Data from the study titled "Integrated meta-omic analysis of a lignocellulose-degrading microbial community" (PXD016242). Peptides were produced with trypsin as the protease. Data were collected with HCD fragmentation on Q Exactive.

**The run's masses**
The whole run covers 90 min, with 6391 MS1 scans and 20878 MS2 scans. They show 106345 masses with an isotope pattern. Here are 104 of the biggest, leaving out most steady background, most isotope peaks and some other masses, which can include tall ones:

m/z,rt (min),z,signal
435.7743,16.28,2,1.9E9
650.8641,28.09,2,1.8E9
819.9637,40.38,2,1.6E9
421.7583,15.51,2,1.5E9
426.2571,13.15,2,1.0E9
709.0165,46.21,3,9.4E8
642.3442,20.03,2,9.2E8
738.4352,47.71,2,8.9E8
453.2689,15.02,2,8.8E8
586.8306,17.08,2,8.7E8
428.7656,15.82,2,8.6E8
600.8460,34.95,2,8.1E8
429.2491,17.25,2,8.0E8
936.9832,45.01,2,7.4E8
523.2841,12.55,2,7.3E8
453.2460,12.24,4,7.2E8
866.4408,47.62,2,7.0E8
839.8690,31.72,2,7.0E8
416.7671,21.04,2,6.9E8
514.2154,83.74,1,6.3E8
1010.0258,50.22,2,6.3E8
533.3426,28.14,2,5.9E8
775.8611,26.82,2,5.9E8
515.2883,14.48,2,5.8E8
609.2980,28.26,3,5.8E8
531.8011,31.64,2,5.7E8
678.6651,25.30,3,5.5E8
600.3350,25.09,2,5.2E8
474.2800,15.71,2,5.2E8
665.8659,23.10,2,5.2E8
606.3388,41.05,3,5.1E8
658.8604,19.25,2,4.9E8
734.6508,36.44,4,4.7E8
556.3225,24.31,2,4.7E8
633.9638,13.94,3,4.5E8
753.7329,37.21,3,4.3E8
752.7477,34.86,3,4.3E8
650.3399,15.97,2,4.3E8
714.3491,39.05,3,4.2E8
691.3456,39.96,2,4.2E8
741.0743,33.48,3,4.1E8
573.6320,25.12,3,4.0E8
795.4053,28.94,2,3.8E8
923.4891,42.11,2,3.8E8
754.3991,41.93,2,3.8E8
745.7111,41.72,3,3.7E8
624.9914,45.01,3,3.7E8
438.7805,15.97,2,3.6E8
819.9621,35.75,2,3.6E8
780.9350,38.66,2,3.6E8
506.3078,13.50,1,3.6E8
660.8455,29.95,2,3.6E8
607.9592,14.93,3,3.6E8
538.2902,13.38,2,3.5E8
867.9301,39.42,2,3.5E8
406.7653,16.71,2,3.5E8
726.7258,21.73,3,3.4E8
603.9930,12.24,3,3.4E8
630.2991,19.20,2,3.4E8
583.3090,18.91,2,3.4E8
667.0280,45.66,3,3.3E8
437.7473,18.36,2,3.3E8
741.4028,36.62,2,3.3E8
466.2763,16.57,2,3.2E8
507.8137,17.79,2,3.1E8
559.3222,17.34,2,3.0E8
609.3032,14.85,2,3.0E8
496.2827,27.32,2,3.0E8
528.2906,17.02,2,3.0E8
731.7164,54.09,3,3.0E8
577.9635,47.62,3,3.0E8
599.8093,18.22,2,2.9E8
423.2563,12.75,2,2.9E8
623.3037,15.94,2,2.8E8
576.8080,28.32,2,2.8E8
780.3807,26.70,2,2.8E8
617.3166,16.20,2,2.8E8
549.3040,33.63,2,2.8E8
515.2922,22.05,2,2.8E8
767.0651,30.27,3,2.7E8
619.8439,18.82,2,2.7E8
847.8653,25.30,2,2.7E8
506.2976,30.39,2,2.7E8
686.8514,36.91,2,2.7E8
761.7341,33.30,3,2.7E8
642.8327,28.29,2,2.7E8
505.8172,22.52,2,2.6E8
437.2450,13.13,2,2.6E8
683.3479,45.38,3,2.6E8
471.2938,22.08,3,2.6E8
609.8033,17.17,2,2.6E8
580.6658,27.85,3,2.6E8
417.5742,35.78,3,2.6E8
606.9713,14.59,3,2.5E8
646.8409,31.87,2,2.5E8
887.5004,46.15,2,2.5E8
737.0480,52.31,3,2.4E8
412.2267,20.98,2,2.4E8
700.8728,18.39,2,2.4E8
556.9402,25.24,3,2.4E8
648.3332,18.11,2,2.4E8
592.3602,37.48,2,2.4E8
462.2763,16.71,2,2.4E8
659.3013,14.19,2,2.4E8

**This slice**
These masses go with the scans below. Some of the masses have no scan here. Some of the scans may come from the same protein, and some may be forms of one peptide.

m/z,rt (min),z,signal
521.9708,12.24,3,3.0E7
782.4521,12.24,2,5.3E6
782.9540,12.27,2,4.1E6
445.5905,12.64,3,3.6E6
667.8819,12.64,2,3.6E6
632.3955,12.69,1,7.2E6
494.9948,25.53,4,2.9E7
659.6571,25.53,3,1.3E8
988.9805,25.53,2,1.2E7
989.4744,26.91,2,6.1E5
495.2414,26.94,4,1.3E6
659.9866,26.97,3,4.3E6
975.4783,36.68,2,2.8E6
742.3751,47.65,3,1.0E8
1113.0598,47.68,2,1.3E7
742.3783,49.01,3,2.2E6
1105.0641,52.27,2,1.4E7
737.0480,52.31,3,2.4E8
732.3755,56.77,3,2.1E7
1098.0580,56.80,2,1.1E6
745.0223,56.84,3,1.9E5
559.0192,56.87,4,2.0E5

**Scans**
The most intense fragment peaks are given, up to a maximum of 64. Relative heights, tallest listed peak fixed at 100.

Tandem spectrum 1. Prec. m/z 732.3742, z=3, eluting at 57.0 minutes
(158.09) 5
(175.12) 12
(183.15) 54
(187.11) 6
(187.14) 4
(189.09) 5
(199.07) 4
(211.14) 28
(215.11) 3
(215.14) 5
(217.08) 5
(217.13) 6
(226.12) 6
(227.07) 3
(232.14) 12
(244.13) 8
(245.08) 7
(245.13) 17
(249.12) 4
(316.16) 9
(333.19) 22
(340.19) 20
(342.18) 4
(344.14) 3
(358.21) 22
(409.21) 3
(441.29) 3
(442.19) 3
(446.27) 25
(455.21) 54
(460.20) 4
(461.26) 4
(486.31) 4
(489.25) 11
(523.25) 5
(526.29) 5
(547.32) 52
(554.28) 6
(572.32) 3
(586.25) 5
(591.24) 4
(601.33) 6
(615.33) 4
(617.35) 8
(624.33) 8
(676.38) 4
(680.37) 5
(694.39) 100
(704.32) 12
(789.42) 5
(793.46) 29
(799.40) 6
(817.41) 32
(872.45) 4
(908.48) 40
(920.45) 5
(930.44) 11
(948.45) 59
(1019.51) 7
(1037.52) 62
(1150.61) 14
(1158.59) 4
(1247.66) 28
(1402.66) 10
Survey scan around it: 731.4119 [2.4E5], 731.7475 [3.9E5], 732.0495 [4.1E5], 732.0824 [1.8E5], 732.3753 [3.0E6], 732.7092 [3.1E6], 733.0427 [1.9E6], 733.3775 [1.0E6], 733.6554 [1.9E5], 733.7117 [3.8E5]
Fragment annotation: 175.12 (y1 +R); 232.14 (y2 +G); 333.19 (y3 +T); 446.27 (y4 +I); 547.32 (y5 +T); 694.39 (y6 +F); 793.46 (y7 +V); 908.48 (y8 +D); 1037.52 (y9 +E); 1150.61 (y10 +I); 1247.66 (y11 +P); 624.33 (y11++); 217.08 (b2 +DT); 460.20 (b4 +DK); 704.32 (b6 +PF); 817.41 (b7 +L); 409.21 (b7++); 948.45 (b8 +M); 523.25 (b9++ +P); 1158.59 (b10 +I); 1402.66 (b12 +ED); 158.09 (y1-NH3); 215.11 (y2-NH3); 316.16 (y3-NH3); 676.38 (y6-H2O); 1019.51 (y9-H2O); 615.33 (y11-H2O++); 199.07 (b2-H2O); 442.19 (b4-H2O); 799.40 (b7-H2O); 930.44 (b8-H2O); 189.09 (a2); 789.42 (a7); 920.45 (a8); 183.15 (int PI-CO); 187.14 (int TI-CO); 211.14 (int PI); 215.14 (int TI); 217.13 (int PF-CO); 227.07 (int ED-H2O); 244.13 (int DK); 245.08 (int ED); 245.13 (int PF); 249.12 (int FT); 340.19 (int PIE); 342.18 (int LMP); 344.14 (int EDV); 358.21 (int PFL); 455.21 (int PIED); 486.31 (int KPFL); 489.25 (int PFLM); 554.28 (int PIEDV)
Best hit: DTDKPFLMPIEDVFTITGR (high)
From: Elongation factor Tu (tufA, F4LRF2, Tepidanaerobacter acetatoxydans)

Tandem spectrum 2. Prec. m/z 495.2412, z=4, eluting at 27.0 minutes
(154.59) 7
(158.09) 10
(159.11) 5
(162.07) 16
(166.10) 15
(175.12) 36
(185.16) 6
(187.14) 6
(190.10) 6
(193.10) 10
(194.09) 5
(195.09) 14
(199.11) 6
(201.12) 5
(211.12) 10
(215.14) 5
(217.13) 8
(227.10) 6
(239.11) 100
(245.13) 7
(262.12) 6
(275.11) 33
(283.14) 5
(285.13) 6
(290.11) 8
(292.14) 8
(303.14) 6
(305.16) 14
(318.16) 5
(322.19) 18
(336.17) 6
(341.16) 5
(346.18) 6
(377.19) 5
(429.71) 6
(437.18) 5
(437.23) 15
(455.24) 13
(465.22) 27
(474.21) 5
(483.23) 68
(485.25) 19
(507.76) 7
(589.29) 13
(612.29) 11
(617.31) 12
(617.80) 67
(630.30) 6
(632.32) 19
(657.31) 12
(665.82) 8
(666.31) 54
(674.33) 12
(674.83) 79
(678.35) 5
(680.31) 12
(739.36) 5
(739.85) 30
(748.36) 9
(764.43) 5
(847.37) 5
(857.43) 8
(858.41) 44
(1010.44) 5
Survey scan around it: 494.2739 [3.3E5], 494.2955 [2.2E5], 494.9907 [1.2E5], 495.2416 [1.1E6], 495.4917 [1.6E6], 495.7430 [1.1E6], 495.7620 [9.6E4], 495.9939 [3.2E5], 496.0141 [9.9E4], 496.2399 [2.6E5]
Fragment annotation: 175.12 (y1 +R); 322.19 (y2 +F); 485.25 (y3 +Y); 632.32 (y4 +F); 858.41 (y6 +PQ[+0.9840]); 429.71 (y6++); 507.76 (y7++ +R); 589.29 (y8++ +Y); 617.80 (y9++ +G); 674.83 (y10++ +N); 748.36 (y11++ +F); 239.11 (b2 +HT); 336.17 (b3 +P); 483.23 (b4 +F); 630.30 (b5 +F); 158.09 (y1-NH3); 305.16 (y2-NH3); 666.31 (y10-NH3++); 739.85 (y11-NH3++); 318.16 (b3-H2O); 465.22 (b4-H2O); 612.29 (b5-H2O); 474.21 (b8-NH3++); 211.12 (a2); 455.24 (a4); 199.11 (int TP); 217.13 (int PF-CO); 227.10 (int PQ[+0.9840]); 245.13 (int PF); 262.12 (int FN); 346.18 (int TPF); 377.19 (int GYR)
Best hit: HTPFFNGYRPQ[+0.9840]FYFR (high)
From: Elongation factor Tu (tufA, F4LRF2, Tepidanaerobacter acetatoxydans)

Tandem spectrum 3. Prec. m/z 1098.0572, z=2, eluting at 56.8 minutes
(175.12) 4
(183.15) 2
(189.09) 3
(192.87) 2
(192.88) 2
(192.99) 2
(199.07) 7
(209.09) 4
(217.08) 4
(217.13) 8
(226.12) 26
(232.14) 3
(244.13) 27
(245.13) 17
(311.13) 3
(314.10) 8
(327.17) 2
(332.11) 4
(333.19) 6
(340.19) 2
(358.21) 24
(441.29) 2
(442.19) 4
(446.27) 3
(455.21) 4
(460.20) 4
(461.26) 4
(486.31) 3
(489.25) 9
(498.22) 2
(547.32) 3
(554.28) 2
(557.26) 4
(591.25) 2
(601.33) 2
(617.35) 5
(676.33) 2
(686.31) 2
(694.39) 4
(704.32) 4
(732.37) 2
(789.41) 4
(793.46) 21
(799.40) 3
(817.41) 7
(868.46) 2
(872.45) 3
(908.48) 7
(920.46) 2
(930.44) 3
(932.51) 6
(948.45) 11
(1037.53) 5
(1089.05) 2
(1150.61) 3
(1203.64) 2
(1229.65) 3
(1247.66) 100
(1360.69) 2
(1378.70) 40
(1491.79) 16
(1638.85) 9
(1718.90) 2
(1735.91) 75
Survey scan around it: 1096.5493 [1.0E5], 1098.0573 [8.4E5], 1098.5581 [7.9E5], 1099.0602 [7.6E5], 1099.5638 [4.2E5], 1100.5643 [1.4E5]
Same neutral mass as scan 1, in a different charge state and at about the same time. Recurring here: scan 1's y4, y5, y6, y7, y8, y9, y10 and y11.
Fragment annotation: 175.12 (y1 +R); 232.14 (y2 +G); 333.19 (y3 +T); 446.27 (y4 +I); 547.32 (y5 +T); 694.39 (y6 +F); 793.46 (y7 +V); 908.48 (y8 +D); 1037.53 (y9 +E); 1150.61 (y10 +I); 1247.66 (y11 +P); 1378.70 (y12 +M); 1491.79 (y13 +L); 1638.85 (y14 +F); 1735.91 (y15 +P); 868.46 (y15++); 932.51 (y16++ +K); 217.08 (b2 +DT); 332.11 (b3 +D); 460.20 (b4 +K); 557.26 (b5 +P); 704.32 (b6 +F); 817.41 (b7 +L); 948.45 (b8 +M); 1229.65 (y11-H2O); 1360.69 (y12-H2O); 199.07 (b2-H2O); 314.10 (b3-H2O); 442.19 (b4-H2O); 686.31 (b6-H2O); 799.40 (b7-H2O); 930.44 (b8-H2O); 189.09 (a2); 676.33 (a6); 789.41 (a7); 920.46 (a8); 1089.05 (precursor-H2O++); 217.13 (int PF-CO); 244.13 (int DK); 245.13 (int PF); 340.19 (int PIE); 358.21 (int PFL); 455.21 (int PIED); 486.31 (int KPFL); 489.25 (int PFLM); 554.28 (int PIEDV)
Best hit: DTDKPFLMPIEDVFTITGR (high)
From: Elongation factor Tu (tufA, F4LRF2, Tepidanaerobacter acetatoxydans)

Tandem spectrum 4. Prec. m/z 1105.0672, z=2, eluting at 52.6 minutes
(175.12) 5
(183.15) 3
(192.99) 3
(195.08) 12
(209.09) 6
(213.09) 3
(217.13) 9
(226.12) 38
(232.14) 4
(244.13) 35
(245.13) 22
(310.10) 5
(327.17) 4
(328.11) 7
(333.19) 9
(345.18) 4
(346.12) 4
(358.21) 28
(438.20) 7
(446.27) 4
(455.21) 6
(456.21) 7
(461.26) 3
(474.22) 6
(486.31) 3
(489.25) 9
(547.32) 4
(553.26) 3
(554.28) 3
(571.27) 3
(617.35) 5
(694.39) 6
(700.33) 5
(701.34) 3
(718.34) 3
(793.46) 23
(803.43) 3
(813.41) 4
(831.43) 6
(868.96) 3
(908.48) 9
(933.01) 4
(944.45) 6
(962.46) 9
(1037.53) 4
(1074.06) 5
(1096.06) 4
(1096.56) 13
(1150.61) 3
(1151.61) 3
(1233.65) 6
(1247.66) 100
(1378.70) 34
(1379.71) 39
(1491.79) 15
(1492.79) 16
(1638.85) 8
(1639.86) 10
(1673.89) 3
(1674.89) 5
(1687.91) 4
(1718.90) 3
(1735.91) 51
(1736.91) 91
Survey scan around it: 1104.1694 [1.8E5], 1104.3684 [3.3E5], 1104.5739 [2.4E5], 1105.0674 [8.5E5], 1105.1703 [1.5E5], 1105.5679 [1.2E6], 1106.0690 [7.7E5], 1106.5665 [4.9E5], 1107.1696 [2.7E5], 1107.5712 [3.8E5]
Fragment annotation: nothing assigned
Best hit: not identified

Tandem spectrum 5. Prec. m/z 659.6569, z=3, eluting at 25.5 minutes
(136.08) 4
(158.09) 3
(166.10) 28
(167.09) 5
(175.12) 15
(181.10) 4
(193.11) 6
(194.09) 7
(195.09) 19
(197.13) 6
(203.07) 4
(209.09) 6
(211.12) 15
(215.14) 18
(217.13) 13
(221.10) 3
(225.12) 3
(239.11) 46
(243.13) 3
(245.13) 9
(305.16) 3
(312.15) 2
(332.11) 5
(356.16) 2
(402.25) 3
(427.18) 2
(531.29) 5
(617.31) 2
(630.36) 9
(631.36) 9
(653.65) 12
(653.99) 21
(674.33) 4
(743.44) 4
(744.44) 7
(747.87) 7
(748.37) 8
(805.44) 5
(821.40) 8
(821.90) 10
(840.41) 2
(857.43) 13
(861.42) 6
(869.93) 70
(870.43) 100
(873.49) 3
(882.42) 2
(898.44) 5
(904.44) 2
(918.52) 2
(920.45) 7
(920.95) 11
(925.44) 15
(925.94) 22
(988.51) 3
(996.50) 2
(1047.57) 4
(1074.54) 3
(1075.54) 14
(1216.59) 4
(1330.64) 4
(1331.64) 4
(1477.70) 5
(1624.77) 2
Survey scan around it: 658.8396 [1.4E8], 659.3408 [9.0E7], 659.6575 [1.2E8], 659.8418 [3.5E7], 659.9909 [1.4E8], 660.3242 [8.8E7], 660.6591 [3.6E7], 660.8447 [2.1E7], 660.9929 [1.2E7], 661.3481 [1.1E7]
Against scan 2, the neutral mass is about 0.99 Da lighter. Recurring here: scan 2's b2 and y1. Moved by the same mass, divided by the ion's charge: that scan's y6 to 857.43, y9++ to 617.31, y10++ to 674.33, y11++ to 747.87.
Fragment annotation: 175.12 (y1 +R); 857.43 (y6); 617.31 (y9++ +GYR); 674.33 (y10++ +N); 747.87 (y11++ +F); 821.40 (y12++ +F); 869.93 (y13++ +P); 920.45 (y14++ +T); 239.11 (b2 +HT); 158.09 (y1-NH3); 305.16 (y2-NH3); 840.41 (y6-NH3); 996.50 (y7-NH3); 1216.59 (y9-NH3); 1330.64 (y10-NH3); 1477.70 (y11-NH3); 1624.77 (y12-NH3); 861.42 (y13-NH3++); 221.10 (b2-H2O); 211.12 (a2); 653.65 (precursor-H2O+++); 653.99 (precursor-NH3+++); 217.13 (int PF-CO); 245.13 (int PF); 136.08 (imm(Y)); 748.37 (y11++ 13C); 821.90 (y12++ 13C); 870.43 (y13++ 13C); 920.95 (y14++ 13C); 1331.64 (y10-NH3 13C)
Best hit: HTPFFNGYRPQFYFR (high)
From: Elongation factor Tu (tufA, F4LRF2, Tepidanaerobacter acetatoxydans)
Probably co-isolated: EISDEIVENIR, charge 2, m/z 658.84; its peaks: 243.13 (b2); 402.25 (y3); 531.29 (y4); 630.36 (y5); 743.44 (y6); 1074.54 (y9)

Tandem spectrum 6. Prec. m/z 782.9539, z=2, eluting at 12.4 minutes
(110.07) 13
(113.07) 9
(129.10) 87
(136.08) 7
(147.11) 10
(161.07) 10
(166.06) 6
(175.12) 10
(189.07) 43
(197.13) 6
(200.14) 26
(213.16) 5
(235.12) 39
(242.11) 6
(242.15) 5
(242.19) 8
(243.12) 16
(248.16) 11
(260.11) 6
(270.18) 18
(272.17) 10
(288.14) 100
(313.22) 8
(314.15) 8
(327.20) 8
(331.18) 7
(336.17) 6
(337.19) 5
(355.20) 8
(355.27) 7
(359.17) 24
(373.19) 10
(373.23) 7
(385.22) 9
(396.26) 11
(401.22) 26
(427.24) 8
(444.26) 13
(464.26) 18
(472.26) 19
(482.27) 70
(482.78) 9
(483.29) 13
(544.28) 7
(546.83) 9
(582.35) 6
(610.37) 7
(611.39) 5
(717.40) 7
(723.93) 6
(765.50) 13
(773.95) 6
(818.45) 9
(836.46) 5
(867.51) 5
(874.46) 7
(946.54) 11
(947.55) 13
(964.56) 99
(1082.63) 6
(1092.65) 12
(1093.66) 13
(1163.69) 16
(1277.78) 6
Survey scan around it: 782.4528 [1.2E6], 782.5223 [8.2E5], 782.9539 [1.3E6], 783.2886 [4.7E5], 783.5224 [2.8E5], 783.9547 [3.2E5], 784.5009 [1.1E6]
Fragment annotation: 147.11 (y1 +K); 248.16 (y2 +T); 385.22 (y3 +H); 482.27 (y4 +P); 610.37 (y5 +K); 867.51 (y8 +GSI); 964.56 (y9 +P); 482.78 (y9++); 1092.65 (y10 +K); 546.83 (y10++); 1163.69 (y11 +A); 582.35 (y11++); 189.07 (b2 +GM); 288.14 (b3 +V); 401.22 (b4 +L); 472.26 (b5 +A); 1082.63 (b11); 129.10 (y1-H2O); 464.26 (y4-H2O); 946.54 (y9-H2O); 161.07 (a2); 373.23 (a4); 444.26 (a5); 200.14 (int AK); 213.16 (int VL); 235.12 (int PH); 242.11 (int PGS); 242.19 (int IK); 313.22 (int LAK); 336.17 (int PHT); 355.20 (int PGSI); 483.29 (int PGSIK); 110.07 (imm(H)); 947.55 (y9-H2O 13C); 1093.66 (y10 13C)
Best hit: GMVLAKPGSIKPHTK picked at isotope +1 (high)
From: Elongation factor Tu (tufA, F4LRF2, Tepidanaerobacter acetatoxydans)

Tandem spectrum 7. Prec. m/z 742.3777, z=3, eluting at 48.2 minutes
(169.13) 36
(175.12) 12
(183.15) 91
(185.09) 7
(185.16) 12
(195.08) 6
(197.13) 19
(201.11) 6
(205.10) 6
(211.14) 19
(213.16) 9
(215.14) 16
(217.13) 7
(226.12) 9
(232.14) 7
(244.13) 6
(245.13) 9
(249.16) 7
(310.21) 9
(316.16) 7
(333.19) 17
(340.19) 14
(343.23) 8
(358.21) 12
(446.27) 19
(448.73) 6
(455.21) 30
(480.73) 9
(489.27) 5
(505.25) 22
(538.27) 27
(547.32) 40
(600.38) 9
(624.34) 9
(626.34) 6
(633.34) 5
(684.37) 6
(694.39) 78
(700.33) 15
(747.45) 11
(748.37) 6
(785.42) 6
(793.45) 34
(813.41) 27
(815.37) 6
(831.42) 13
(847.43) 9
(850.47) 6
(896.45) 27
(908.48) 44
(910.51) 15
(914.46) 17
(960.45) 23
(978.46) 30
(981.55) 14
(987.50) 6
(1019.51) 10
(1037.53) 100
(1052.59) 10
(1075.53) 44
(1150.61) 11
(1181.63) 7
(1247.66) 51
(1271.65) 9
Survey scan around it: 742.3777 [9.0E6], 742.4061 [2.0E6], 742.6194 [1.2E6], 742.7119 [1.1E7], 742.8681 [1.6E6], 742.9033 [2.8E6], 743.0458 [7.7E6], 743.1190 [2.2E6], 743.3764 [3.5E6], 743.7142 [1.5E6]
Fragment annotation: nothing assigned
Best hit: unknown

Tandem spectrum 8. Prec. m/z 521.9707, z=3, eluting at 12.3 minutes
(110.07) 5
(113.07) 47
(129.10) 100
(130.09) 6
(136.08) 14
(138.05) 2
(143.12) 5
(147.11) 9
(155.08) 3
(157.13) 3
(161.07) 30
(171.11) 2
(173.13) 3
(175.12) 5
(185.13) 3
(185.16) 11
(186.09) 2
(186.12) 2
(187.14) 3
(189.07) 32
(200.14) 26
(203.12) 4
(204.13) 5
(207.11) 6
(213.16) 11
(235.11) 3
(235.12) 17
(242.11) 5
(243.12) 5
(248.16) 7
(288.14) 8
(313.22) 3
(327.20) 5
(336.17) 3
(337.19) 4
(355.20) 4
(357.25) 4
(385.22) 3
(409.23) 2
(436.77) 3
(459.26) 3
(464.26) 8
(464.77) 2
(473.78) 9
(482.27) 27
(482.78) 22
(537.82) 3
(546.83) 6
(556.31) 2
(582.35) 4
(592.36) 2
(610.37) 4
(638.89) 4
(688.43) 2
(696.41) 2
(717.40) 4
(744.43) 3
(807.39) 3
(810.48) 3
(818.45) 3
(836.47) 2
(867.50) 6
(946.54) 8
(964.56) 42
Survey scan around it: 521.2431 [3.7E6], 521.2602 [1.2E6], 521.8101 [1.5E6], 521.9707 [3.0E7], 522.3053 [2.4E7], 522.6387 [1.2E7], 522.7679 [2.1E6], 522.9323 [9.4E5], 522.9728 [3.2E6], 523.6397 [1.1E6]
Fragment annotation: 147.11 (y1 +K); 248.16 (y2 +T); 385.22 (y3 +H); 482.27 (y4 +P); 610.37 (y5 +K); 810.48 (y7 +SI); 867.50 (y8 +G); 964.56 (y9 +P); 482.78 (y9++); 546.83 (y10++ +K); 582.35 (y11++ +A); 638.89 (y12++ +L); 688.43 (y13++ +V); 189.07 (b2 +GM); 288.14 (b3 +V); 129.10 (y1-H2O); 130.09 (y1-NH3); 464.26 (y4-H2O); 592.36 (y5-H2O); 946.54 (y9-H2O); 473.78 (y9-H2O++); 537.82 (y10-H2O++); 161.07 (a2); 155.08 (int PG); 157.13 (int LA-CO); 185.13 (int LA); 185.16 (int VL-CO); 200.14 (int AK); 213.16 (int VL); 235.12 (int PH); 242.11 (int PGS); 313.22 (int LAK); 336.17 (int PHT); 355.20 (int PGSI); 110.07 (imm(H))
Best hit: GMVLAKPGSIKPHTK (high)
From: Elongation factor Tu (tufA, F4LRF2, Tepidanaerobacter acetatoxydans)

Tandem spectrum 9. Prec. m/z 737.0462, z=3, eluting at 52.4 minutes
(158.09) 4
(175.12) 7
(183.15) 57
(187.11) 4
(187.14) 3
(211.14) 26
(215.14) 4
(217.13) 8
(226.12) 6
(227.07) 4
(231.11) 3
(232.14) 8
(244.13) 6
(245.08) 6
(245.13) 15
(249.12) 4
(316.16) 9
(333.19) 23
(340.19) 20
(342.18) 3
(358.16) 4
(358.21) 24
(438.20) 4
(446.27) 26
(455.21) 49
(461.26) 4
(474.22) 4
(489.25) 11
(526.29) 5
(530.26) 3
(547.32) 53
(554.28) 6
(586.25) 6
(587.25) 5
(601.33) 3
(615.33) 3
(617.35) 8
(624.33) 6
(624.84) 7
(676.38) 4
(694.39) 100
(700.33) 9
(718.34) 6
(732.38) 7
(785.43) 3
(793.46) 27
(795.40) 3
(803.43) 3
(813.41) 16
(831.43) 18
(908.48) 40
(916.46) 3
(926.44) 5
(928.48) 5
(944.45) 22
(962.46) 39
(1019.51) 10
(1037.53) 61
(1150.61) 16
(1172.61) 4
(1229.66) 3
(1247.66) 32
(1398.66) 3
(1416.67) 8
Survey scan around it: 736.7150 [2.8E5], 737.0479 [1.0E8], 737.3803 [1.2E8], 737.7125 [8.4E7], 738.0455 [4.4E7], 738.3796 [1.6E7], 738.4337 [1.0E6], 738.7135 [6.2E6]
Fragment annotation: nothing assigned
Best hit: unidentified

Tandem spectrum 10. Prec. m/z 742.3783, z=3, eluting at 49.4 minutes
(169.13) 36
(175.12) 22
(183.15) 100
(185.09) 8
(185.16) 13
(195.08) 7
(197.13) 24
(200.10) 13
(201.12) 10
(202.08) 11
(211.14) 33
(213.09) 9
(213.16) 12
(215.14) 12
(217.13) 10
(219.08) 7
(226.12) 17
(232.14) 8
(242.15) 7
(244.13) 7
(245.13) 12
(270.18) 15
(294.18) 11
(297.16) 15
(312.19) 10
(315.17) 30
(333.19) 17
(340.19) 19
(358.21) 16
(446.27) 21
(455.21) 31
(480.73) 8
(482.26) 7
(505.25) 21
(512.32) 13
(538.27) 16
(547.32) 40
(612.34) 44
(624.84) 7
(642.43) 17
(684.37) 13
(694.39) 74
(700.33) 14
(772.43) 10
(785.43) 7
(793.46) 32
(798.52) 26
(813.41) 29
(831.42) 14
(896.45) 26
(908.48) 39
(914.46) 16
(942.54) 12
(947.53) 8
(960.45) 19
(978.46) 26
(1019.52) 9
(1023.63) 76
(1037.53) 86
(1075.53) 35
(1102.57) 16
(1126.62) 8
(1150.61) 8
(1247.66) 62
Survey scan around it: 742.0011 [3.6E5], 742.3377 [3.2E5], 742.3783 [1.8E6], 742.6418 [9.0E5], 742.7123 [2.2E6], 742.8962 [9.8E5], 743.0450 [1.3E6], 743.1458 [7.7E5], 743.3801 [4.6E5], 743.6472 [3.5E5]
Against scan 1, this peptide measures about 30.01 Da heavier. Recurring here: that scan's y4, y5, y6, y7, y8, y9, y10 and y11. Shifted by that mass: that scan's b8 to 978.46.
Fragment annotation: 175.12 (y1 +R); 232.14 (y2 +G); 333.19 (y3 +T); 446.27 (y4 +I); 547.32 (y5 +T); 694.39 (y6 +F); 793.46 (y7 +V); 908.48 (y8 +D); 1037.53 (y9 +E); 1150.61 (y10 +I); 1247.66 (y11 +P); 831.42 (b7); 978.46 (b8 +M[+15.9949]); 1019.52 (y9-H2O); 213.09 (b2-H2O); 700.33 (b6-H2O); 813.41 (b7-H2O); 914.46 (b8-CH4SO); 960.45 (b8-H2O); 480.73 (b8-H2O++); 183.15 (int PI-CO); 197.13 (int TI-H2O); 211.14 (int PI); 215.14 (int TI); 217.13 (int PF-CO); 244.13 (int DK); 245.13 (int PF); 340.19 (int PIE); 358.21 (int PFL); 455.21 (int PIED); 505.25 (int PFLM[+15.9949])
Best hit: D[+14.0157]TDKPFLM[+15.9949]PIEDVFTITGR (medium); alternatively DTD[+14.0157]KPFLM[+15.9949]PIEDVFTITGR (very low)
The site of the modification is ambiguous.
From: Elongation factor Tu (tufA, F4LRF2, Tepidanaerobacter acetatoxydans)

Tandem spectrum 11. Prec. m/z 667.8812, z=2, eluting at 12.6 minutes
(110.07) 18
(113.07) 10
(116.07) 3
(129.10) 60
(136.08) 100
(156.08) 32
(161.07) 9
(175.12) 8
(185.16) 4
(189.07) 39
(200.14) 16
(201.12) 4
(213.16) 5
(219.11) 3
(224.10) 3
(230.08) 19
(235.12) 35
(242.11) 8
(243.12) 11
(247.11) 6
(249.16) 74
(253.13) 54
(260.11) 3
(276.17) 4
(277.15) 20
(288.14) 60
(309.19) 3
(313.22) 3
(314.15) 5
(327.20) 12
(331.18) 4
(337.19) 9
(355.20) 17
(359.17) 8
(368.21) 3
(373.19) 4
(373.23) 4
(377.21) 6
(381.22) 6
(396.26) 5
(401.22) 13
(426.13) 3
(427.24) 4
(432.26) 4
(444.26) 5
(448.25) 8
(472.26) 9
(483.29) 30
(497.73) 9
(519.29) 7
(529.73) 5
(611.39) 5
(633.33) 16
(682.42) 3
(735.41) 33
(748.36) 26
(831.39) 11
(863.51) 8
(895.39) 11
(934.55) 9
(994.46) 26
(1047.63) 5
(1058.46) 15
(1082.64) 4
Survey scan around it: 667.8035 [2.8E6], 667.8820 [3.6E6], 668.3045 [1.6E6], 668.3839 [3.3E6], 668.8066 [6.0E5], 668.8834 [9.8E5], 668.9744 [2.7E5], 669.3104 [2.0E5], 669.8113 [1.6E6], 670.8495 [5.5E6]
Against scan 8, the neutral mass is about 229.14 Da lighter. Shared peaks include that scan's b2 and b3. Shifted by that mass, divided by the ion's charge: scan 8's y3 to 156.08 (y1 here), y4 to 253.13 (y2 here), y5 to 381.22 (y3 here), y9 to 735.41 (y7 here), y9++ to 368.21 (y7++ here).
Fragment annotation: 156.08 (y1 +H); 253.13 (y2 +P); 381.22 (y3 +K); 735.41 (y7); 368.21 (y7++); 863.51 (y8 +K); 432.26 (y8++); 934.55 (y9 +A); 1047.63 (y10 +L); 189.07 (b2 +GM); 288.14 (b3 +V); 401.22 (b4 +L); 472.26 (b5 +A); 1082.64 (b11); 235.12 (y2-H2O); 161.07 (a2); 373.23 (a4); 444.26 (a5); 224.10 (int PGS-H2O); 242.11 (int PGS); 313.22 (int LAK); 355.20 (int PGSI); 483.29 (int PGSIK); 110.07 (imm(H))
Best hit: GMVLAKPGSIKPH (high)
From: Elongation factor Tu (tufA, F4LRF2, Tepidanaerobacter acetatoxydans)

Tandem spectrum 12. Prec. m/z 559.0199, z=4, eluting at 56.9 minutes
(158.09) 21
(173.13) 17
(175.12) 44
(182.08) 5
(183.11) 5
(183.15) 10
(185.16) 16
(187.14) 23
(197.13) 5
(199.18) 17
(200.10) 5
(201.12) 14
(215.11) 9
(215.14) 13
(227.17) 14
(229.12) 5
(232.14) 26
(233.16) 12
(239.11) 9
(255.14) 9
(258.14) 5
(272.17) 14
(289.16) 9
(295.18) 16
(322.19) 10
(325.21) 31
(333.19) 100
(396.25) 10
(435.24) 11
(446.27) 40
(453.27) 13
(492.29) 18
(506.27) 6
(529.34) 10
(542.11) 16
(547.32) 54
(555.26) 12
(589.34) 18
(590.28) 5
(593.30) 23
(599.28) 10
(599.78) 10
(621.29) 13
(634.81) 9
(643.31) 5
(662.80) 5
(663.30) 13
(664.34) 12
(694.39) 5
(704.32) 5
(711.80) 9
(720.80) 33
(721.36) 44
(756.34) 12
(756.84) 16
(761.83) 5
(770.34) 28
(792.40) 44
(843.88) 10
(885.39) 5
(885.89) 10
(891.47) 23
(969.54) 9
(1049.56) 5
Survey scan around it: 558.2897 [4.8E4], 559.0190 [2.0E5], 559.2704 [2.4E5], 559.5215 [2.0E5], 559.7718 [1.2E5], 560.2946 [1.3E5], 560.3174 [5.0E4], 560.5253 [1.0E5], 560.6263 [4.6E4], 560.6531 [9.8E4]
Compared with scan 1, the neutral mass is about 37.95 Da heavier. The peaks in common include scan 1's b6, y1, y2, y3, y4, y5 and y6. Shifted by that mass, divided by the ion's charge: that scan's y11++ to 643.31.
Fragment annotation: 175.12 (y1 +R); 232.14 (y2 +G); 333.19 (y3 +T); 446.27 (y4 +I); 547.32 (y5 +T); 694.39 (y6 +F); 643.31 (y11++); 704.32 (b6); 663.30 (b11++); 720.80 (b12++ +D); 770.34 (b13++ +V); 843.88 (b14++ +F); 158.09 (y1-NH3); 215.11 (y2-NH3); 711.80 (b12-H2O++); 761.83 (b13-NH3++); 885.39 (b15-H2O++); 885.89 (b15-NH3++); 187.14 (int TI-CO); 197.13 (int TI-H2O); 215.14 (int TI)
Best hit: DTDKPFLMPIEDVFTITGR plus a calcium ion in place of two protons (+37.947 Da), site not determined (fairly high)
From: Elongation factor Tu (tufA, F4LRF2, Tepidanaerobacter acetatoxydans)

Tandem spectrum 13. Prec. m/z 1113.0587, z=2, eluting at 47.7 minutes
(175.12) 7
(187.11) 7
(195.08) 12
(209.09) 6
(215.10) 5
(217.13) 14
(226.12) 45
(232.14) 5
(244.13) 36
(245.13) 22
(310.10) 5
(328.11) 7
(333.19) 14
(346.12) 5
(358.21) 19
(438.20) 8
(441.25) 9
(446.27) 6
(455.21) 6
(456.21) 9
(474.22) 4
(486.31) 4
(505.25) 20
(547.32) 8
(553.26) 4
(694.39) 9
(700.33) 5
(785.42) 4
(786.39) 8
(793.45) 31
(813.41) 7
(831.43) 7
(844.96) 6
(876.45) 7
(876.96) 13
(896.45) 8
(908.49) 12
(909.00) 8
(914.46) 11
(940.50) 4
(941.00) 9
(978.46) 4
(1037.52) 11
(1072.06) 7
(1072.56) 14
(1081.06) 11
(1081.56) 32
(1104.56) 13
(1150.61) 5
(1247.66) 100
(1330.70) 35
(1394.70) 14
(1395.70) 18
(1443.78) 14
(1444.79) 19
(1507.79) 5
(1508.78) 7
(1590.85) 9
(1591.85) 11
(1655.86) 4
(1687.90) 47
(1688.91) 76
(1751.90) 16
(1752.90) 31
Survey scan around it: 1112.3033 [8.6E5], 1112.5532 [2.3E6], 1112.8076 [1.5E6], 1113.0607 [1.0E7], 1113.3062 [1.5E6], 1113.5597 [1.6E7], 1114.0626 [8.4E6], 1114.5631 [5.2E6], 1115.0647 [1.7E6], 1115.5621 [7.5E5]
Fragment annotation: nothing assigned
Best hit: no reliable match

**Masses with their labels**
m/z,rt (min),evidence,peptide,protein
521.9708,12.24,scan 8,GMVLAKPGSIKPHTK,tufA
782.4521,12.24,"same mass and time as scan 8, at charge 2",GMVLAKPGSIKPHTK,tufA
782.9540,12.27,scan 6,GMVLAKPGSIKPHTK picked at isotope +1,tufA
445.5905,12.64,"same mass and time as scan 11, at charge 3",GMVLAKPGSIKPH,tufA
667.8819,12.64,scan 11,GMVLAKPGSIKPH,tufA
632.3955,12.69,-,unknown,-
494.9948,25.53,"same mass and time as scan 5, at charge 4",HTPFFNGYRPQFYFR,tufA
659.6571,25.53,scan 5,HTPFFNGYRPQFYFR,tufA
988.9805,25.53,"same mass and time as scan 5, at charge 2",HTPFFNGYRPQFYFR,tufA
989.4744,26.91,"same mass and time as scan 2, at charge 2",HTPFFNGYRPQ[+0.9840]FYFR,tufA
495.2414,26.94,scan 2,HTPFFNGYRPQ[+0.9840]FYFR,tufA
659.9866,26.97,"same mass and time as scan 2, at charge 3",HTPFFNGYRPQ[+0.9840]FYFR,tufA
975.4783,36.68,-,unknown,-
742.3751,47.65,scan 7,unknown,-
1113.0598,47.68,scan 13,unknown,-
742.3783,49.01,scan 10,D[+14.0157]TDKPFLM[+15.9949]PIEDVFTITGR (site uncertain),tufA
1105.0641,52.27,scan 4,unknown,-
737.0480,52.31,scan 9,unknown,-
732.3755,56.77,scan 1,DTDKPFLMPIEDVFTITGR,tufA
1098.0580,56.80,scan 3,DTDKPFLMPIEDVFTITGR,tufA
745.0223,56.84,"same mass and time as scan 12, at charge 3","DTDKPFLMPIEDVFTITGR and a calcium ion in place of two protons (+37.947 Da), position not fixed by the fragments",tufA
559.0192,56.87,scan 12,"DTDKPFLMPIEDVFTITGR plus a calcium ion in place of two protons (+37.947 Da), site not determined",tufA

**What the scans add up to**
- Scans 1, 2, 3, 5, 6, 8, 10, 11 and 12: 4 peptides of Elongation factor Tu (tufA, F4LRF2, Tepidanaerobacter acetatoxydans). These scans cover residues 211-229, 296-310 and 326-340 of its 401 residues.